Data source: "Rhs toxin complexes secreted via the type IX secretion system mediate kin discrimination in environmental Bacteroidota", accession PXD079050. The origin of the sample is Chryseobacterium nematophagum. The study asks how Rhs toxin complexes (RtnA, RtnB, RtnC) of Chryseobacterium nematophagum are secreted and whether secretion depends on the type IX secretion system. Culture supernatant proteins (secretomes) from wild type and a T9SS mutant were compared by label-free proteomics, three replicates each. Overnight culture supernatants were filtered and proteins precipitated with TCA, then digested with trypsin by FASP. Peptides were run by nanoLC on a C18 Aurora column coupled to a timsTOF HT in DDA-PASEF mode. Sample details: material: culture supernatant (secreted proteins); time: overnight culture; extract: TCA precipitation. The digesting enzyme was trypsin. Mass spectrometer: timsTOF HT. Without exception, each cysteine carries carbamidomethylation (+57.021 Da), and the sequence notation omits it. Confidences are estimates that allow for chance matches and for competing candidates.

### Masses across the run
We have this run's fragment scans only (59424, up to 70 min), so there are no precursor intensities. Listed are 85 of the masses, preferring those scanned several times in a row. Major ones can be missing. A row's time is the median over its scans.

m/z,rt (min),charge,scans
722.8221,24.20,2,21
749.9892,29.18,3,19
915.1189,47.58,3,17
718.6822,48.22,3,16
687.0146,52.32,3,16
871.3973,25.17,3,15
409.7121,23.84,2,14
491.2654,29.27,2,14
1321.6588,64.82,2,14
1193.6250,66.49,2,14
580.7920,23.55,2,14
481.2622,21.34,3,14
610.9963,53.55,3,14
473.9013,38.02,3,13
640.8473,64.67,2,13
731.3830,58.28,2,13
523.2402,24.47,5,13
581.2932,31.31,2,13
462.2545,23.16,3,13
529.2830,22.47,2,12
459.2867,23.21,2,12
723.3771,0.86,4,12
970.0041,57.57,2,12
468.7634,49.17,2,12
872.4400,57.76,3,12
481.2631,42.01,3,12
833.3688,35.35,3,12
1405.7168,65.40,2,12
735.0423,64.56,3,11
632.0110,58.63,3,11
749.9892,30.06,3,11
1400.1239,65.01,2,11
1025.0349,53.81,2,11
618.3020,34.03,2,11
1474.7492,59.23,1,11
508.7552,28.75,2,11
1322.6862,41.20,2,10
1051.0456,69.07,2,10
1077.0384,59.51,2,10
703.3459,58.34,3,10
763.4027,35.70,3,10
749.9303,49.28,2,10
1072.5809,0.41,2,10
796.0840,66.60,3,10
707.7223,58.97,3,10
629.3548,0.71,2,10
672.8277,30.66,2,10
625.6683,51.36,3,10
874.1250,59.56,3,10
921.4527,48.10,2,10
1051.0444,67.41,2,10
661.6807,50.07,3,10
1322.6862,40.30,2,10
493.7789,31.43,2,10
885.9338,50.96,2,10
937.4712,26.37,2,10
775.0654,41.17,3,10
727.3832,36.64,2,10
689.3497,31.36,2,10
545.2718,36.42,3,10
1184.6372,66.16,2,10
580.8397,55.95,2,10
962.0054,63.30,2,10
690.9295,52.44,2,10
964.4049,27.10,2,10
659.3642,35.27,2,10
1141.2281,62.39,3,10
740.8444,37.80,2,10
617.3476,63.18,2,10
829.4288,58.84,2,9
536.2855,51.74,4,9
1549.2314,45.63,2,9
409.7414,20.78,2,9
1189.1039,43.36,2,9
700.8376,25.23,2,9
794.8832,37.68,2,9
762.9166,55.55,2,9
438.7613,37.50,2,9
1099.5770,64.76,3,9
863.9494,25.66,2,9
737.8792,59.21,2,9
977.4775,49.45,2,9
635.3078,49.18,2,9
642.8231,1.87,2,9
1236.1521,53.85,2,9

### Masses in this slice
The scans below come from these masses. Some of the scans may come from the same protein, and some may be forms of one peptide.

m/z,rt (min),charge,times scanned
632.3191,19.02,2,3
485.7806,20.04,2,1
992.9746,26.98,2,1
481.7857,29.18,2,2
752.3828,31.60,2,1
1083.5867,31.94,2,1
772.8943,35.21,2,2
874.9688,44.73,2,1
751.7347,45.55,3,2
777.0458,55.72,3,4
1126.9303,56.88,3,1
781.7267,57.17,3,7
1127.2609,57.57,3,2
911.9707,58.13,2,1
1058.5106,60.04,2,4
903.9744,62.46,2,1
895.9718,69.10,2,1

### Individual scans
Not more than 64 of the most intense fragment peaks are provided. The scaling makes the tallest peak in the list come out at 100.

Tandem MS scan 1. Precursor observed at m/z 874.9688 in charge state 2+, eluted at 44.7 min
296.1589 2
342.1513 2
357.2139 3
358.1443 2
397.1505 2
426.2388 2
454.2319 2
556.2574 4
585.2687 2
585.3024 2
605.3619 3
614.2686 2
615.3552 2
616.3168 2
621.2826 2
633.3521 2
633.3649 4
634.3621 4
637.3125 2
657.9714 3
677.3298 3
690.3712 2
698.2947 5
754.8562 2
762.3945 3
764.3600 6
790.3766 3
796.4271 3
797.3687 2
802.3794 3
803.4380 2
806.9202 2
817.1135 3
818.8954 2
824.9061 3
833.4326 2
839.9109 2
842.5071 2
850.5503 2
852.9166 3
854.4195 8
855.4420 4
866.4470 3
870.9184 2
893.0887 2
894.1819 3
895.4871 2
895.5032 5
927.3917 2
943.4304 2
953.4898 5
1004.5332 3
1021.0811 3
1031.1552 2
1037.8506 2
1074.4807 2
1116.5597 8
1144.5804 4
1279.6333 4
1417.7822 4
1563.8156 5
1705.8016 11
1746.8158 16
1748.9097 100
Proposed peptide: KLDLYYVTLTNYDK
Match confidence: probable
Labelled peaks: b3 (357.2139), b5-H2O (615.3552), b5 (633.3649), b6 (796.4271), y7 (854.4195), precursor-NH3++ (866.4470), b7 (895.4871), y8 (953.4898), y9 (1116.5597), y10 (1279.6333), precursor (1748.9097)

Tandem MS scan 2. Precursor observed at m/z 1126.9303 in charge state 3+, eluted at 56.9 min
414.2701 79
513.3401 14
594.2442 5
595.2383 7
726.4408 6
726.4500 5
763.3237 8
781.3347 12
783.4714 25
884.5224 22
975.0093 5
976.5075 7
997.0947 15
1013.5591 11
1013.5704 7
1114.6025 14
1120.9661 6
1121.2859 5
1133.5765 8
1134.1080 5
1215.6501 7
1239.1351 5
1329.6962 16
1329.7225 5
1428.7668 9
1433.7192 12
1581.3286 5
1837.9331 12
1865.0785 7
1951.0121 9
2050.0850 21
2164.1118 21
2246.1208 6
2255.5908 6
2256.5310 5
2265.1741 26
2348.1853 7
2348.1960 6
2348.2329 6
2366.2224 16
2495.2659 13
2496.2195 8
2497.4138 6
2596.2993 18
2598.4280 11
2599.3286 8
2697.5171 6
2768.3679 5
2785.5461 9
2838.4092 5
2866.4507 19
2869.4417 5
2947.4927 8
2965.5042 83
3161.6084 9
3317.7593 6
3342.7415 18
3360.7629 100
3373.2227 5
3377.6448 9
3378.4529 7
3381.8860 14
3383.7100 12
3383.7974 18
Proposed peptide: TSYNESVTDEFIKPIILVNTTETGNVVPVAK
Match confidence: secure
Labelled peaks: y4 (414.2701), y5 (513.3401), b5 (595.2383), y7 (726.4500), b7-H2O (763.3237), b7 (781.3347), y8 (783.4714), y9 (884.5224), y19++ (997.0947), y10 (1013.5591), y11 (1114.6025), y12 (1215.6501), b22-H2O++ (1239.1351), y13 (1329.6962), y14 (1428.7668), b26++ (1433.7192), b29++ (1581.3286), b16 (1837.9331), y18 (1865.0785), b17 (1951.0121), b18 (2050.0850), b19 (2164.1118), b20 (2265.1741), b21-H2O (2348.1960), b21 (2366.2224), b22 (2495.2659), y23 (2497.4138), b23 (2596.2993), y24 (2598.4280), y25 (2697.5171), b26 (2866.4507), b27-H2O (2947.4927), b27 (2965.5042), b29 (3161.6084)

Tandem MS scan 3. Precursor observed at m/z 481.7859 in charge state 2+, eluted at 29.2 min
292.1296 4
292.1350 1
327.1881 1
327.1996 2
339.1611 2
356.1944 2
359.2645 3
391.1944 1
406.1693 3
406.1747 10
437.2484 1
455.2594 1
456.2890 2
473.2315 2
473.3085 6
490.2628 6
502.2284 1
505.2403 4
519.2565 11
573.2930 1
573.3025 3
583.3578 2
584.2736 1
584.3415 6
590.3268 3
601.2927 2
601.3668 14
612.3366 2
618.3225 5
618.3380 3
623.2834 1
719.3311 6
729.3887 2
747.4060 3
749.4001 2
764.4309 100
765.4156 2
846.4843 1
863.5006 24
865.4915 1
Proposed peptide: VVYQNLVK
Match confidence: secure
Labelled peaks: int(YQ) (292.1296), int(QNL) (356.1944), y3 (359.2645), int(VYQ) (391.1944), int(YQN) (406.1747), int(QNLV) (455.2594), y4 (473.3085), b4 (490.2628), int(VYQN) (505.2403), int(YQNL) (519.2565), y5-NH3 (584.3415), y5 (601.3668), y6-NH3 (747.4060), y6 (764.4309), y7 (863.5006)

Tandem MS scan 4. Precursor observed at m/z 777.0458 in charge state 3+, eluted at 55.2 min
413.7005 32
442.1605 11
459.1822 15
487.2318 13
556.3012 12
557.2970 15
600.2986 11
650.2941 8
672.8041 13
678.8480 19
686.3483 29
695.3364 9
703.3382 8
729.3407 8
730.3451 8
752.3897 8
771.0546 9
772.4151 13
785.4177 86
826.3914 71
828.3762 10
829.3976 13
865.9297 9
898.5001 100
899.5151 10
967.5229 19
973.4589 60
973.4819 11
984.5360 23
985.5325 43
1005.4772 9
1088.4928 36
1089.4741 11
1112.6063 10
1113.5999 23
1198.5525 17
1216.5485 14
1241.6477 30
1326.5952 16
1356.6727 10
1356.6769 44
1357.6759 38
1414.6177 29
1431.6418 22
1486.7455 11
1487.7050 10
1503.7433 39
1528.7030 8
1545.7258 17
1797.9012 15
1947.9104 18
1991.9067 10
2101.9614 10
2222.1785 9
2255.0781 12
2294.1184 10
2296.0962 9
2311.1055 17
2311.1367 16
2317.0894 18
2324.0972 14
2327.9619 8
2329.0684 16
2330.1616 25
Proposed peptide: GREITEVLSQQDFPEFFMR
Match confidence: secure
Labelled peaks: y6++ (413.7005), int(SQQD) (459.1822), y7++ (487.2318), b5 (557.2970), y4 (600.2986), y10++ (672.8041), b12++ (678.8480), b6 (686.3483), y5 (729.3407), b13++ (752.3897), precursor-H2O+++ (771.0546), b7 (785.4177), y6 (826.3914), b8 (898.5001), b9-H2O (967.5229), y7 (973.4589), b9 (985.5325), y8 (1088.4928), b10 (1113.5999), y9-H2O (1198.5525), y9 (1216.5485), b11 (1241.6477), y10-H2O (1326.5952), b12 (1356.6769), b12 13C (1357.6759), y11-NH3 (1414.6177), y11 (1431.6418), b13 (1503.7433), y18-NH3 (2255.0781)

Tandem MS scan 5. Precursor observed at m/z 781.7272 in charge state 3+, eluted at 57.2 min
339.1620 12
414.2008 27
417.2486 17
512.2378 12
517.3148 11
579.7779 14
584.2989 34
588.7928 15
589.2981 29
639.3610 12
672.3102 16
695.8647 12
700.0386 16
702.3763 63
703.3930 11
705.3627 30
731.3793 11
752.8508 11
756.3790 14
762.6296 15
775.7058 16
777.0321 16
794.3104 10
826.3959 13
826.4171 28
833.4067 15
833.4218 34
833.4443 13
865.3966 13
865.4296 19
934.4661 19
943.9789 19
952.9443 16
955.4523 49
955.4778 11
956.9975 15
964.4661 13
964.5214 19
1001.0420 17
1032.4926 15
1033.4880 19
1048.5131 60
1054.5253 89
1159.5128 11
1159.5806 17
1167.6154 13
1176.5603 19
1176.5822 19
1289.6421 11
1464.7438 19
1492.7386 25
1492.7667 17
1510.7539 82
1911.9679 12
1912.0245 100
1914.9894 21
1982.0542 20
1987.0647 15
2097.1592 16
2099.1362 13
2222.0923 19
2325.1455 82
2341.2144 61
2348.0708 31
Proposed peptide: VHVVFDEEVLQNTMGEVLER
Match confidence: probable
Labelled peaks: y3 (417.2486), y10-H2O++ (579.7779), b10++ (584.2989), y10++ (588.7928), y6 (702.3763), b12++ (705.3627), b7 (826.4171), y7 (833.4218), y8 (934.4661), b8 (955.4523), y9 (1048.5131), b9 (1054.5253), b10 (1167.6154), y10 (1176.5603), y11 (1289.6421), b13-H2O (1492.7386), b13 (1510.7539)

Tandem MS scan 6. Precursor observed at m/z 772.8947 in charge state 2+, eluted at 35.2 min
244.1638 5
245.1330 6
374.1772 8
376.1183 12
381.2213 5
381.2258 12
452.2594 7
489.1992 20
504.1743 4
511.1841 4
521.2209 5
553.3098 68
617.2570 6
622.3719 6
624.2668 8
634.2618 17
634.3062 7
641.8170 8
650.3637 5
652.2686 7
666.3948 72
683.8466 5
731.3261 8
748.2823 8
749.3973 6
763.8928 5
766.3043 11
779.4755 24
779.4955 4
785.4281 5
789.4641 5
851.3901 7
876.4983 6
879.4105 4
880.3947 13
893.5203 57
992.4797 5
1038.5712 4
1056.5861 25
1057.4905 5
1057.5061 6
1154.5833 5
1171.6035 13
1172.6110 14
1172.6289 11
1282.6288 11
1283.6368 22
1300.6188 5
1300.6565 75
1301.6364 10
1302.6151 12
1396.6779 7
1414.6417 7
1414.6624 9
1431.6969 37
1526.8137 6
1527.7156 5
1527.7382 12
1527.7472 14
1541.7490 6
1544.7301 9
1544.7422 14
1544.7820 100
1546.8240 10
Proposed peptide: LMEDYNLITAHPK
Match confidence: secure
Labelled peaks: y2 (244.1638), b2 (245.1330), b3 (374.1772), int(MED) (376.1183), y3 (381.2258), y4 (452.2594), b4 (489.1992), y5 (553.3098), a5 (624.2668), b5-H2O (634.2618), y11-H2O++ (641.8170), b5 (652.2686), y6 (666.3948), precursor-H2O++ (763.8928), b6 (766.3043), y7 (779.4755), y8-NH3 (876.4983), y8 (893.5203), b8 (992.4797), y9-H2O (1038.5712), y9 (1056.5861), y10-NH3 (1154.5833), y10 (1171.6035), y10 13C (1172.6110), y11-H2O (1282.6288), y11-NH3 (1283.6368), y11 (1300.6565), b11 (1301.6364), y12-NH3 (1414.6624), y12 (1431.6969), precursor (1544.7820)

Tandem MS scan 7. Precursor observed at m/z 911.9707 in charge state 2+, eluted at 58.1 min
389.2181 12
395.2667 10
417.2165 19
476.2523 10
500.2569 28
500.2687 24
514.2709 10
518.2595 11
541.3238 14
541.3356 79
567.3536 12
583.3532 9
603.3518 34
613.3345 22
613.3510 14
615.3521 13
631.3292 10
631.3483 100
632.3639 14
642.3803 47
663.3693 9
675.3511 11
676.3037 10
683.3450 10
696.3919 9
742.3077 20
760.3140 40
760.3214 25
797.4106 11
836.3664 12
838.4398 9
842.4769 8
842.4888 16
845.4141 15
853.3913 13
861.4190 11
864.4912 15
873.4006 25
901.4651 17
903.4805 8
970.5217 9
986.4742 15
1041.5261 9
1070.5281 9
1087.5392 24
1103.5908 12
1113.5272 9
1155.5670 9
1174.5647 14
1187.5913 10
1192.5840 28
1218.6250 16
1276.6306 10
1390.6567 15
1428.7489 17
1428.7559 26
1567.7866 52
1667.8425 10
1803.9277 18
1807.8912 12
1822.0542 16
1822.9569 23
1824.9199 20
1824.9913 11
Proposed peptide: VM[Oxidation]GITIPEIM[Oxidation]TGDILTS
Match confidence: probable
Labelled peaks: a4 (389.2181), b4 (417.2165), b5-H2O (500.2569), b5 (518.2595), b6-CH4SO (567.3536), a6 (603.3518), b6-H2O (613.3345), b6 (631.3483), y8 (853.3913), b9 (970.5217), y11-H2O (1174.5647), y11 (1192.5840), b11 (1218.6250), b13 (1390.6567)

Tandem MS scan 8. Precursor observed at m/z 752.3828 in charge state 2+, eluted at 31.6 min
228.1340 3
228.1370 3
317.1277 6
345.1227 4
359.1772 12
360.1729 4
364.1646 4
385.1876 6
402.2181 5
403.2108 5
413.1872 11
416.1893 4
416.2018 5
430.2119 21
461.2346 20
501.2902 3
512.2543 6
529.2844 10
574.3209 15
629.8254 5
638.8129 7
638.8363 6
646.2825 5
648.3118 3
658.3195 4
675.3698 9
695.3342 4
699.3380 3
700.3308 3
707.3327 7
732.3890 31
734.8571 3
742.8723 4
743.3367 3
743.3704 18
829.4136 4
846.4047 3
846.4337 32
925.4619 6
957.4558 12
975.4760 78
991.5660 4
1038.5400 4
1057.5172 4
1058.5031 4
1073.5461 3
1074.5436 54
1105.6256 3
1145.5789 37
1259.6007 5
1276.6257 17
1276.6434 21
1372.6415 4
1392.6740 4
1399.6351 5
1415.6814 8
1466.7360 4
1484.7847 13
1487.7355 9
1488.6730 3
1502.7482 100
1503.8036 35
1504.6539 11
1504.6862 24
Proposed peptide: LNMAVENGTLGQEK
Match confidence: secure
Labelled peaks: b2 (228.1340), int(NMA) (317.1277), b3 (359.1772), a4 (402.2181), b4-NH3 (413.1872), b4 (430.2119), y4 (461.2346), b5-NH3 (512.2543), b5 (529.2844), y5 (574.3209), y12++ (638.8129), b6 (658.3195), y6 (675.3698), y7 (732.3890), precursor-H2O++ (743.3704), y8-NH3 (829.4136), y8 (846.4337), y9-H2O (957.4558), y9 (975.4760), y10-NH3 (1057.5172), y10 (1074.5436), y11 (1145.5789), y12-NH3 (1259.6007), y12 (1276.6257), y13-H2O (1372.6415)

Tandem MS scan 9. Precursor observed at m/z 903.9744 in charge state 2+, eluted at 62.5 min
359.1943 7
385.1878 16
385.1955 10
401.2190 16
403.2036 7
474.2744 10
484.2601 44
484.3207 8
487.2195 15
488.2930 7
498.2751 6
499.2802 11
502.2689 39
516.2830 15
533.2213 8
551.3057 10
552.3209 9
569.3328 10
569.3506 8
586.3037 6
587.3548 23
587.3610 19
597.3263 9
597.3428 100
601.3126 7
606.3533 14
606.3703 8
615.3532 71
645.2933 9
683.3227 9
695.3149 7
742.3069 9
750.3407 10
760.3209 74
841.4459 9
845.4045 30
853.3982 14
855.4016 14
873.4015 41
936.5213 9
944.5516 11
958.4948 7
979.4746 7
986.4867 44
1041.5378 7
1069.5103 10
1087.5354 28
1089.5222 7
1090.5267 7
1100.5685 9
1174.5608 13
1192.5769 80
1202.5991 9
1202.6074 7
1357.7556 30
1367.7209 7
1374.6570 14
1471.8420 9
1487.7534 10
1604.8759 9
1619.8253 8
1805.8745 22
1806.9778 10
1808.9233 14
Against scan 7, the neutral mass is about 15.99 Da lighter. Recurring here: that scan's y8 and y11. Shifted by that mass: scan 7's b4 to 401.2190, b5 to 502.2689, b6 to 615.3532, b11 to 1202.6074, b13 to 1374.6570.
Proposed peptide: VMGITIPEIM[Oxidation]TGDILTS
Match confidence: secure
Labelled peaks: b4 (401.2190), int(MGIT) (403.2036), a5 (474.2744), b5-H2O (484.2601), int(PEIM[Oxidation]) (487.2195), b5 (502.2689), a6 (587.3610), b6-H2O (597.3428), b6 (615.3532), int(PEIM[Oxidation]TG) (645.2933), b8 (841.4459), y8 (853.3982), b9-H2O (936.5213), y11-H2O (1174.5608), y11 (1192.5769), b11 (1202.6074), b13 (1374.6570), b14 (1487.7534)

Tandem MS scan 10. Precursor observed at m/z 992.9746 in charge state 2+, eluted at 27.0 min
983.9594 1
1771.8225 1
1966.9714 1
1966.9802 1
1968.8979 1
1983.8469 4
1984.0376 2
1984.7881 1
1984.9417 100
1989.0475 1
Proposed peptide: NVIQDKDFETNSQYQR
Match confidence: uncertain
Labelled peaks: precursor-H2O++ (983.9594), y14 (1771.8225), precursor (1984.9417)

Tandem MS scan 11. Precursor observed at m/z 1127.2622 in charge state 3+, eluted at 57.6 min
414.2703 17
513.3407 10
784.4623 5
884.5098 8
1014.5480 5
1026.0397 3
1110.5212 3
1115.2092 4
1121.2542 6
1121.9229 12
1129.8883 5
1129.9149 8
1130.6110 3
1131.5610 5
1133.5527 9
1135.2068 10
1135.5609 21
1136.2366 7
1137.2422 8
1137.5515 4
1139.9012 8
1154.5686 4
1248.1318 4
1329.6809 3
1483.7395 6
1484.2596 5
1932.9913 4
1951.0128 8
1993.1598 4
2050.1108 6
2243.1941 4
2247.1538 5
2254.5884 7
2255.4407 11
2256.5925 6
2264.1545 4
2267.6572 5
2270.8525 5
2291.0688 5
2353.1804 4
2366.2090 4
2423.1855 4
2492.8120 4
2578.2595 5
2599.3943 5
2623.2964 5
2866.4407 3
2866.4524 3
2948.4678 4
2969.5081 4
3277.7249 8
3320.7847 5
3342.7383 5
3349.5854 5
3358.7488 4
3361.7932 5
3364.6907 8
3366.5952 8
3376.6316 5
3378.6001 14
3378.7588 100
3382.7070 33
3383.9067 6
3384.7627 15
Relative to scan 2, the neutral mass is about 1.00 Da heavier. The peaks in common include scan 2's b17, b18, b21, y4 and y5. Shifted by that mass: scan 2's y8 to 784.4623, y10 to 1014.5480, y24 to 2599.3943.
Proposed peptide: TSYNESVTDEFIKPIILVNTTETGN[Deamidated]VVPVAK
Match confidence: uncertain
Other candidates: TSYNESVTDEFIKPIILVNTTETGNVVPVAK picked at isotope +1, outside chance
Deamidation and a 13C precursor both add about 1 Da.
Labelled peaks (top candidate): y4 (414.2703), y5 (513.3407), y8 (784.4623), y10 (1014.5480), precursor-H2O+++ (1121.2542), b22++ (1248.1318), b27++ (1483.7395), b17-H2O (1932.9913), b17 (1951.0128), b18 (2050.1108), b20-H2O (2247.1538), b21 (2366.2090), b23-H2O (2578.2595), y24 (2599.3943), b27-H2O (2948.4678)

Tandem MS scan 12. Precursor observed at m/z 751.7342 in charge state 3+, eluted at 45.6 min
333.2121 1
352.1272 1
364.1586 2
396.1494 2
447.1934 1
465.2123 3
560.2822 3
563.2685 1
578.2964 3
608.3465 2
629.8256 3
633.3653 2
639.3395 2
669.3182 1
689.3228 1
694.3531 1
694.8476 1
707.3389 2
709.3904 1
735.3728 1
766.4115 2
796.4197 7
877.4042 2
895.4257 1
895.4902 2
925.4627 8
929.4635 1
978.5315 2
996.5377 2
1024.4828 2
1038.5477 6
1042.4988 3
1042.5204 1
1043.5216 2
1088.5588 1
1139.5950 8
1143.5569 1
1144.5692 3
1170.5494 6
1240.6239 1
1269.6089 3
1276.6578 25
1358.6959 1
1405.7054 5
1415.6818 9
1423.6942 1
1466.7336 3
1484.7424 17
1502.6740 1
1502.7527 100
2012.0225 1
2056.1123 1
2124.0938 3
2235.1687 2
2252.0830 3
Against scan 1, the neutral mass is about 504.26 Da heavier. The peaks in common include that scan's b5, b6 and b7. Moved by the same mass: scan 1's y7 to 1358.6959 (y11 here).
Proposed peptide: KLDLYYVTLTNYDKTFQK
Match confidence: probable
Labelled peaks: b5 (633.3653), b12-H2O++ (735.3728), y6 (766.4115), b6 (796.4197), b7 (895.4902), y7 (929.4635), b8-H2O (978.5315), b8 (996.5377), y8 (1043.5216), y9 (1144.5692), y10-NH3 (1240.6239), y11 (1358.6959), y16 (2012.0225)

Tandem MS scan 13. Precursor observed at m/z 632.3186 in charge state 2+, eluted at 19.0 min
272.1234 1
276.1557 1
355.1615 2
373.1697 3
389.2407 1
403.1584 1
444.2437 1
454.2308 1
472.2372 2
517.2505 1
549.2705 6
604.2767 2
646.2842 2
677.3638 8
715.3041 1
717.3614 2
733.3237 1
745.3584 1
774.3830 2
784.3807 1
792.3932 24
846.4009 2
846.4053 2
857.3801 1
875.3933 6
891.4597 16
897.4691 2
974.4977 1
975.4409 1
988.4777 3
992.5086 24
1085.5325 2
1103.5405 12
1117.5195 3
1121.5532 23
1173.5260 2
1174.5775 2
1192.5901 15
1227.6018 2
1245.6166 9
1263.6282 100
Proposed peptide: AAETVDKCIEK
Match confidence: secure
Labelled peaks: b3 (272.1234), y2 (276.1557), b4-H2O (355.1615), b4 (373.1697), y3 (389.2407), a5 (444.2437), b5-H2O (454.2308), b5 (472.2372), y4 (549.2705), y5 (677.3638), y6-H2O (774.3830), y6 (792.3932), b8-H2O (857.3801), b8 (875.3933), y7 (891.4597), y8-H2O (974.4977), b9 (988.4777), y8 (992.5086), y9-H2O (1103.5405), b10 (1117.5195), y9 (1121.5532), y10-H2O (1174.5775), y10 (1192.5901), precursor (1263.6282)

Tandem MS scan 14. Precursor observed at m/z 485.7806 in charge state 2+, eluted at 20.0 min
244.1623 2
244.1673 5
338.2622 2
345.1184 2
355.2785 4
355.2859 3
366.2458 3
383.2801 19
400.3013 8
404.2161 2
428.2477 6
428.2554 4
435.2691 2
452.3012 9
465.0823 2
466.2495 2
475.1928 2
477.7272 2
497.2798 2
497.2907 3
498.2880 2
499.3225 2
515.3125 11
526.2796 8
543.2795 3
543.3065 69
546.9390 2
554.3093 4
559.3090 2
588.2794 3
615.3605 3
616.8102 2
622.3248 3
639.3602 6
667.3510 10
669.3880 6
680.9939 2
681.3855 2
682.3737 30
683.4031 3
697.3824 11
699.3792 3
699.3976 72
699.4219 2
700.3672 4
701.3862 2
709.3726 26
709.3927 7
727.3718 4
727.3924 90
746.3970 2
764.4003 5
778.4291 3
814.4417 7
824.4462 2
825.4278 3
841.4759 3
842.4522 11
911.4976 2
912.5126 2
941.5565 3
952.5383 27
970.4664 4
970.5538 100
Proposed peptide: RLLCPSPK
Match confidence: secure
Labelled peaks: y2 (244.1673), a3 (355.2785), b3-NH3 (366.2458), b3 (383.2801), b7-NH3++ (404.2161), y4 (428.2477), a4 (515.3125), b4-NH3 (526.2796), b4 (543.3065), y5 (588.2794), a6 (699.3976), b6-H2O (709.3726), b6 (727.3924), y7 (814.4417), b7 (824.4462), precursor (970.5538)

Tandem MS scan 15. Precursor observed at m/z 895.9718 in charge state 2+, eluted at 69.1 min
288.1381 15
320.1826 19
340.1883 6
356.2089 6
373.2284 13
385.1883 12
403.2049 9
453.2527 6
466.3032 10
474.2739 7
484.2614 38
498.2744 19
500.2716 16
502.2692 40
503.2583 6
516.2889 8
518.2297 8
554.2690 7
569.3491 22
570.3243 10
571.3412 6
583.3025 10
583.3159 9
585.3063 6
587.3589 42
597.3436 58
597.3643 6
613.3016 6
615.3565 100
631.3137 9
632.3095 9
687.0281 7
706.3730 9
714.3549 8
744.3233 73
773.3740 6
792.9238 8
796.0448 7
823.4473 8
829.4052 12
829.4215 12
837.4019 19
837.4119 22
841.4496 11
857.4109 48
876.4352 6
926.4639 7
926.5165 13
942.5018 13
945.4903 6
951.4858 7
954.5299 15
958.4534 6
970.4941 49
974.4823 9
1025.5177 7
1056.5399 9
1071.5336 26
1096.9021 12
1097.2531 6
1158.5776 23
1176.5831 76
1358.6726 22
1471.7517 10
Relative to scan 9, this peptide measures about 16.01 Da lighter. Recurring here: that scan's b5, b6 and b8. Moved by the same mass: that scan's b13 to 1358.6726, b14 to 1471.7517, y8 to 837.4019, y11 to 1176.5831.
Proposed peptide: VMGITIPEIMTGDILTS
Match confidence: secure
Labelled peaks: b3 (288.1381), y3 (320.1826), int(IPE) (340.1883), a5 (474.2739), b5-H2O (484.2614), b5 (502.2692), a6 (587.3589), b6-H2O (597.3436), b6 (615.3565), b8-H2O (823.4473), y8 (837.4019), b8 (841.4496), b9 (954.5299), y11-H2O (1158.5776), y11 (1176.5831), b13 (1358.6726), b14 (1471.7517)

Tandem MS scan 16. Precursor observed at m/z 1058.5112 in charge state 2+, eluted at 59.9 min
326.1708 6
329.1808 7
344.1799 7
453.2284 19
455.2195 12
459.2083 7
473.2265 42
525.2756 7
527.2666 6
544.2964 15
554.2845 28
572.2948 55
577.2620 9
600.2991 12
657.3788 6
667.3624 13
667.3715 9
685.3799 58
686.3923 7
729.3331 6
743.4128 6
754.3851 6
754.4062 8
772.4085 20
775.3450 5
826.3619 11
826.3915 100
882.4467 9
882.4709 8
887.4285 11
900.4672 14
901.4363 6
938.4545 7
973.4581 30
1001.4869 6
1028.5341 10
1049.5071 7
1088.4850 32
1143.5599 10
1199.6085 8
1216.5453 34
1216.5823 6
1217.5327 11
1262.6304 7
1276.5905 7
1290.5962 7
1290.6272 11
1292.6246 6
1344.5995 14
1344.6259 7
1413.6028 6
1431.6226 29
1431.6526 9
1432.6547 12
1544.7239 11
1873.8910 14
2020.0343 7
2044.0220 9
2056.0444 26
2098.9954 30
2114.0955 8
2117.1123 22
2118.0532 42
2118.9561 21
Relative to scan 4, the neutral mass is about 213.11 Da lighter. Shared peaks include that scan's y4, y5, y6, y7, y8, y9 and y11. Moved by the same mass: that scan's b5 to 344.1799 (b3 here), b8 to 685.3799 (b6 here), b9 to 772.4085 (b7 here), b11 to 1028.5341 (b9 here), b12 to 1143.5599 (b10 here).
Proposed peptide: EITEVLSQQDFPEFFMR
Match confidence: secure
Labelled peaks: b3-H2O (326.1708), int(LSQ) (329.1808), b3 (344.1799), y3 (453.2284), b4-H2O (455.2195), b4 (473.2265), a5 (544.2964), b5-H2O (554.2845), b5 (572.2948), y4 (600.2991), a6 (657.3788), b6-H2O (667.3624), b6 (685.3799), y5 (729.3331), b7-H2O (754.4062), b7 (772.4085), y6 (826.3915), b8-H2O (882.4467), b8 (900.4672), y7 (973.4581), b9 (1028.5341), precursor-H2O++ (1049.5071), y8 (1088.4850), b10 (1143.5599), y9 (1216.5453), a11 (1262.6304), b11 (1290.6272), y10 (1344.5995), y11-H2O (1413.6028), y11 (1431.6226), y12 (1544.7239), y15 (1873.8910)

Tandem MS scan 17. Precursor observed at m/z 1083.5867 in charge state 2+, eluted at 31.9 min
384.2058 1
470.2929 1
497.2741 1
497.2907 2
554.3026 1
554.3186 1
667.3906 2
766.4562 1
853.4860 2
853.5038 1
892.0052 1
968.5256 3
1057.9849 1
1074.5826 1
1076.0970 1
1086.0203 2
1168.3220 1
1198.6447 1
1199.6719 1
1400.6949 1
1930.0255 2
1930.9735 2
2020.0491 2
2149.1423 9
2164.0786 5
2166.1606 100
Proposed peptide: VHFIGLVSN[Deamidated]GGVHSHINHLK
Match confidence: probable
Labelled peaks: b3 (384.2058), b4 (497.2907), b5 (554.3026), b6 (667.3906), b7 (766.4562), b8 (853.4860), b9 (968.5256), precursor-H2O++ (1074.5826), y11 (1198.6447), y13 (1400.6949), y18 (1930.0255), b19 (2020.0491), precursor (2166.1606)

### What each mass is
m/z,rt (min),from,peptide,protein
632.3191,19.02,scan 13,AAETVDKCIEK,gpmI
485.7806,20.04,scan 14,RLLCPSPK,gpmI
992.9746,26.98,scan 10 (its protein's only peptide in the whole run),NVIQDKDFETNSQYQR (uncertain),"N-acetylmuramoyl-L-alanine amidase (A0A3M7L847), if the peptide is right (rests on one peptide)"
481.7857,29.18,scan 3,VVYQNLVK,gpmI
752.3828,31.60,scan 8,LNMAVENGTLGQEK,gpmI
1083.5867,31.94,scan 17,VHFIGLVSN[Deamidated]GGVHSHINHLK,gpmI
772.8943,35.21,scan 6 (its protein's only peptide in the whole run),LMEDYNLITAHPK,ATP-grasp domain-containing protein (A0A3M7LH62) (rests on one peptide)
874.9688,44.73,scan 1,KLDLYYVTLTNYDK,gpmI
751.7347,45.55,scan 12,KLDLYYVTLTNYDKTFQK,gpmI
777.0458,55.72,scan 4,GREITEVLSQQDFPEFFMR,gpmI
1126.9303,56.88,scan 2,TSYNESVTDEFIKPIILVNTTETGNVVPVAK,gpmI
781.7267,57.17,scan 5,VHVVFDEEVLQNTMGEVLER,gpmI
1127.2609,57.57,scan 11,TSYNESVTDEFIKPIILVNTTETGN[Deamidated]VVPVAK (uncertain),gpmI
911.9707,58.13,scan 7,VM[Oxidation]GITIPEIM[Oxidation]TGDILTS,gpmI
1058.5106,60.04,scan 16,EITEVLSQQDFPEFFMR,gpmI
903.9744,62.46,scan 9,VMGITIPEIM[Oxidation]TGDILTS,gpmI
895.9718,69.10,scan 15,VMGITIPEIMTGDILTS,gpmI

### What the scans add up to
- Scans 1, 2, 3, 4, 5, 7, 8, 9, 11, 12, 13, 14, 15, 16 and 17: 12 peptides of 2,3-bisphosphoglycerate-independent phosphoglycerate mutase (gpmI, A0A3M7LCH8). These scans cover residues 73-94, 110-129, 221-251, 268-324, 358-365, 419-429 and 497-513 of its 513 residues.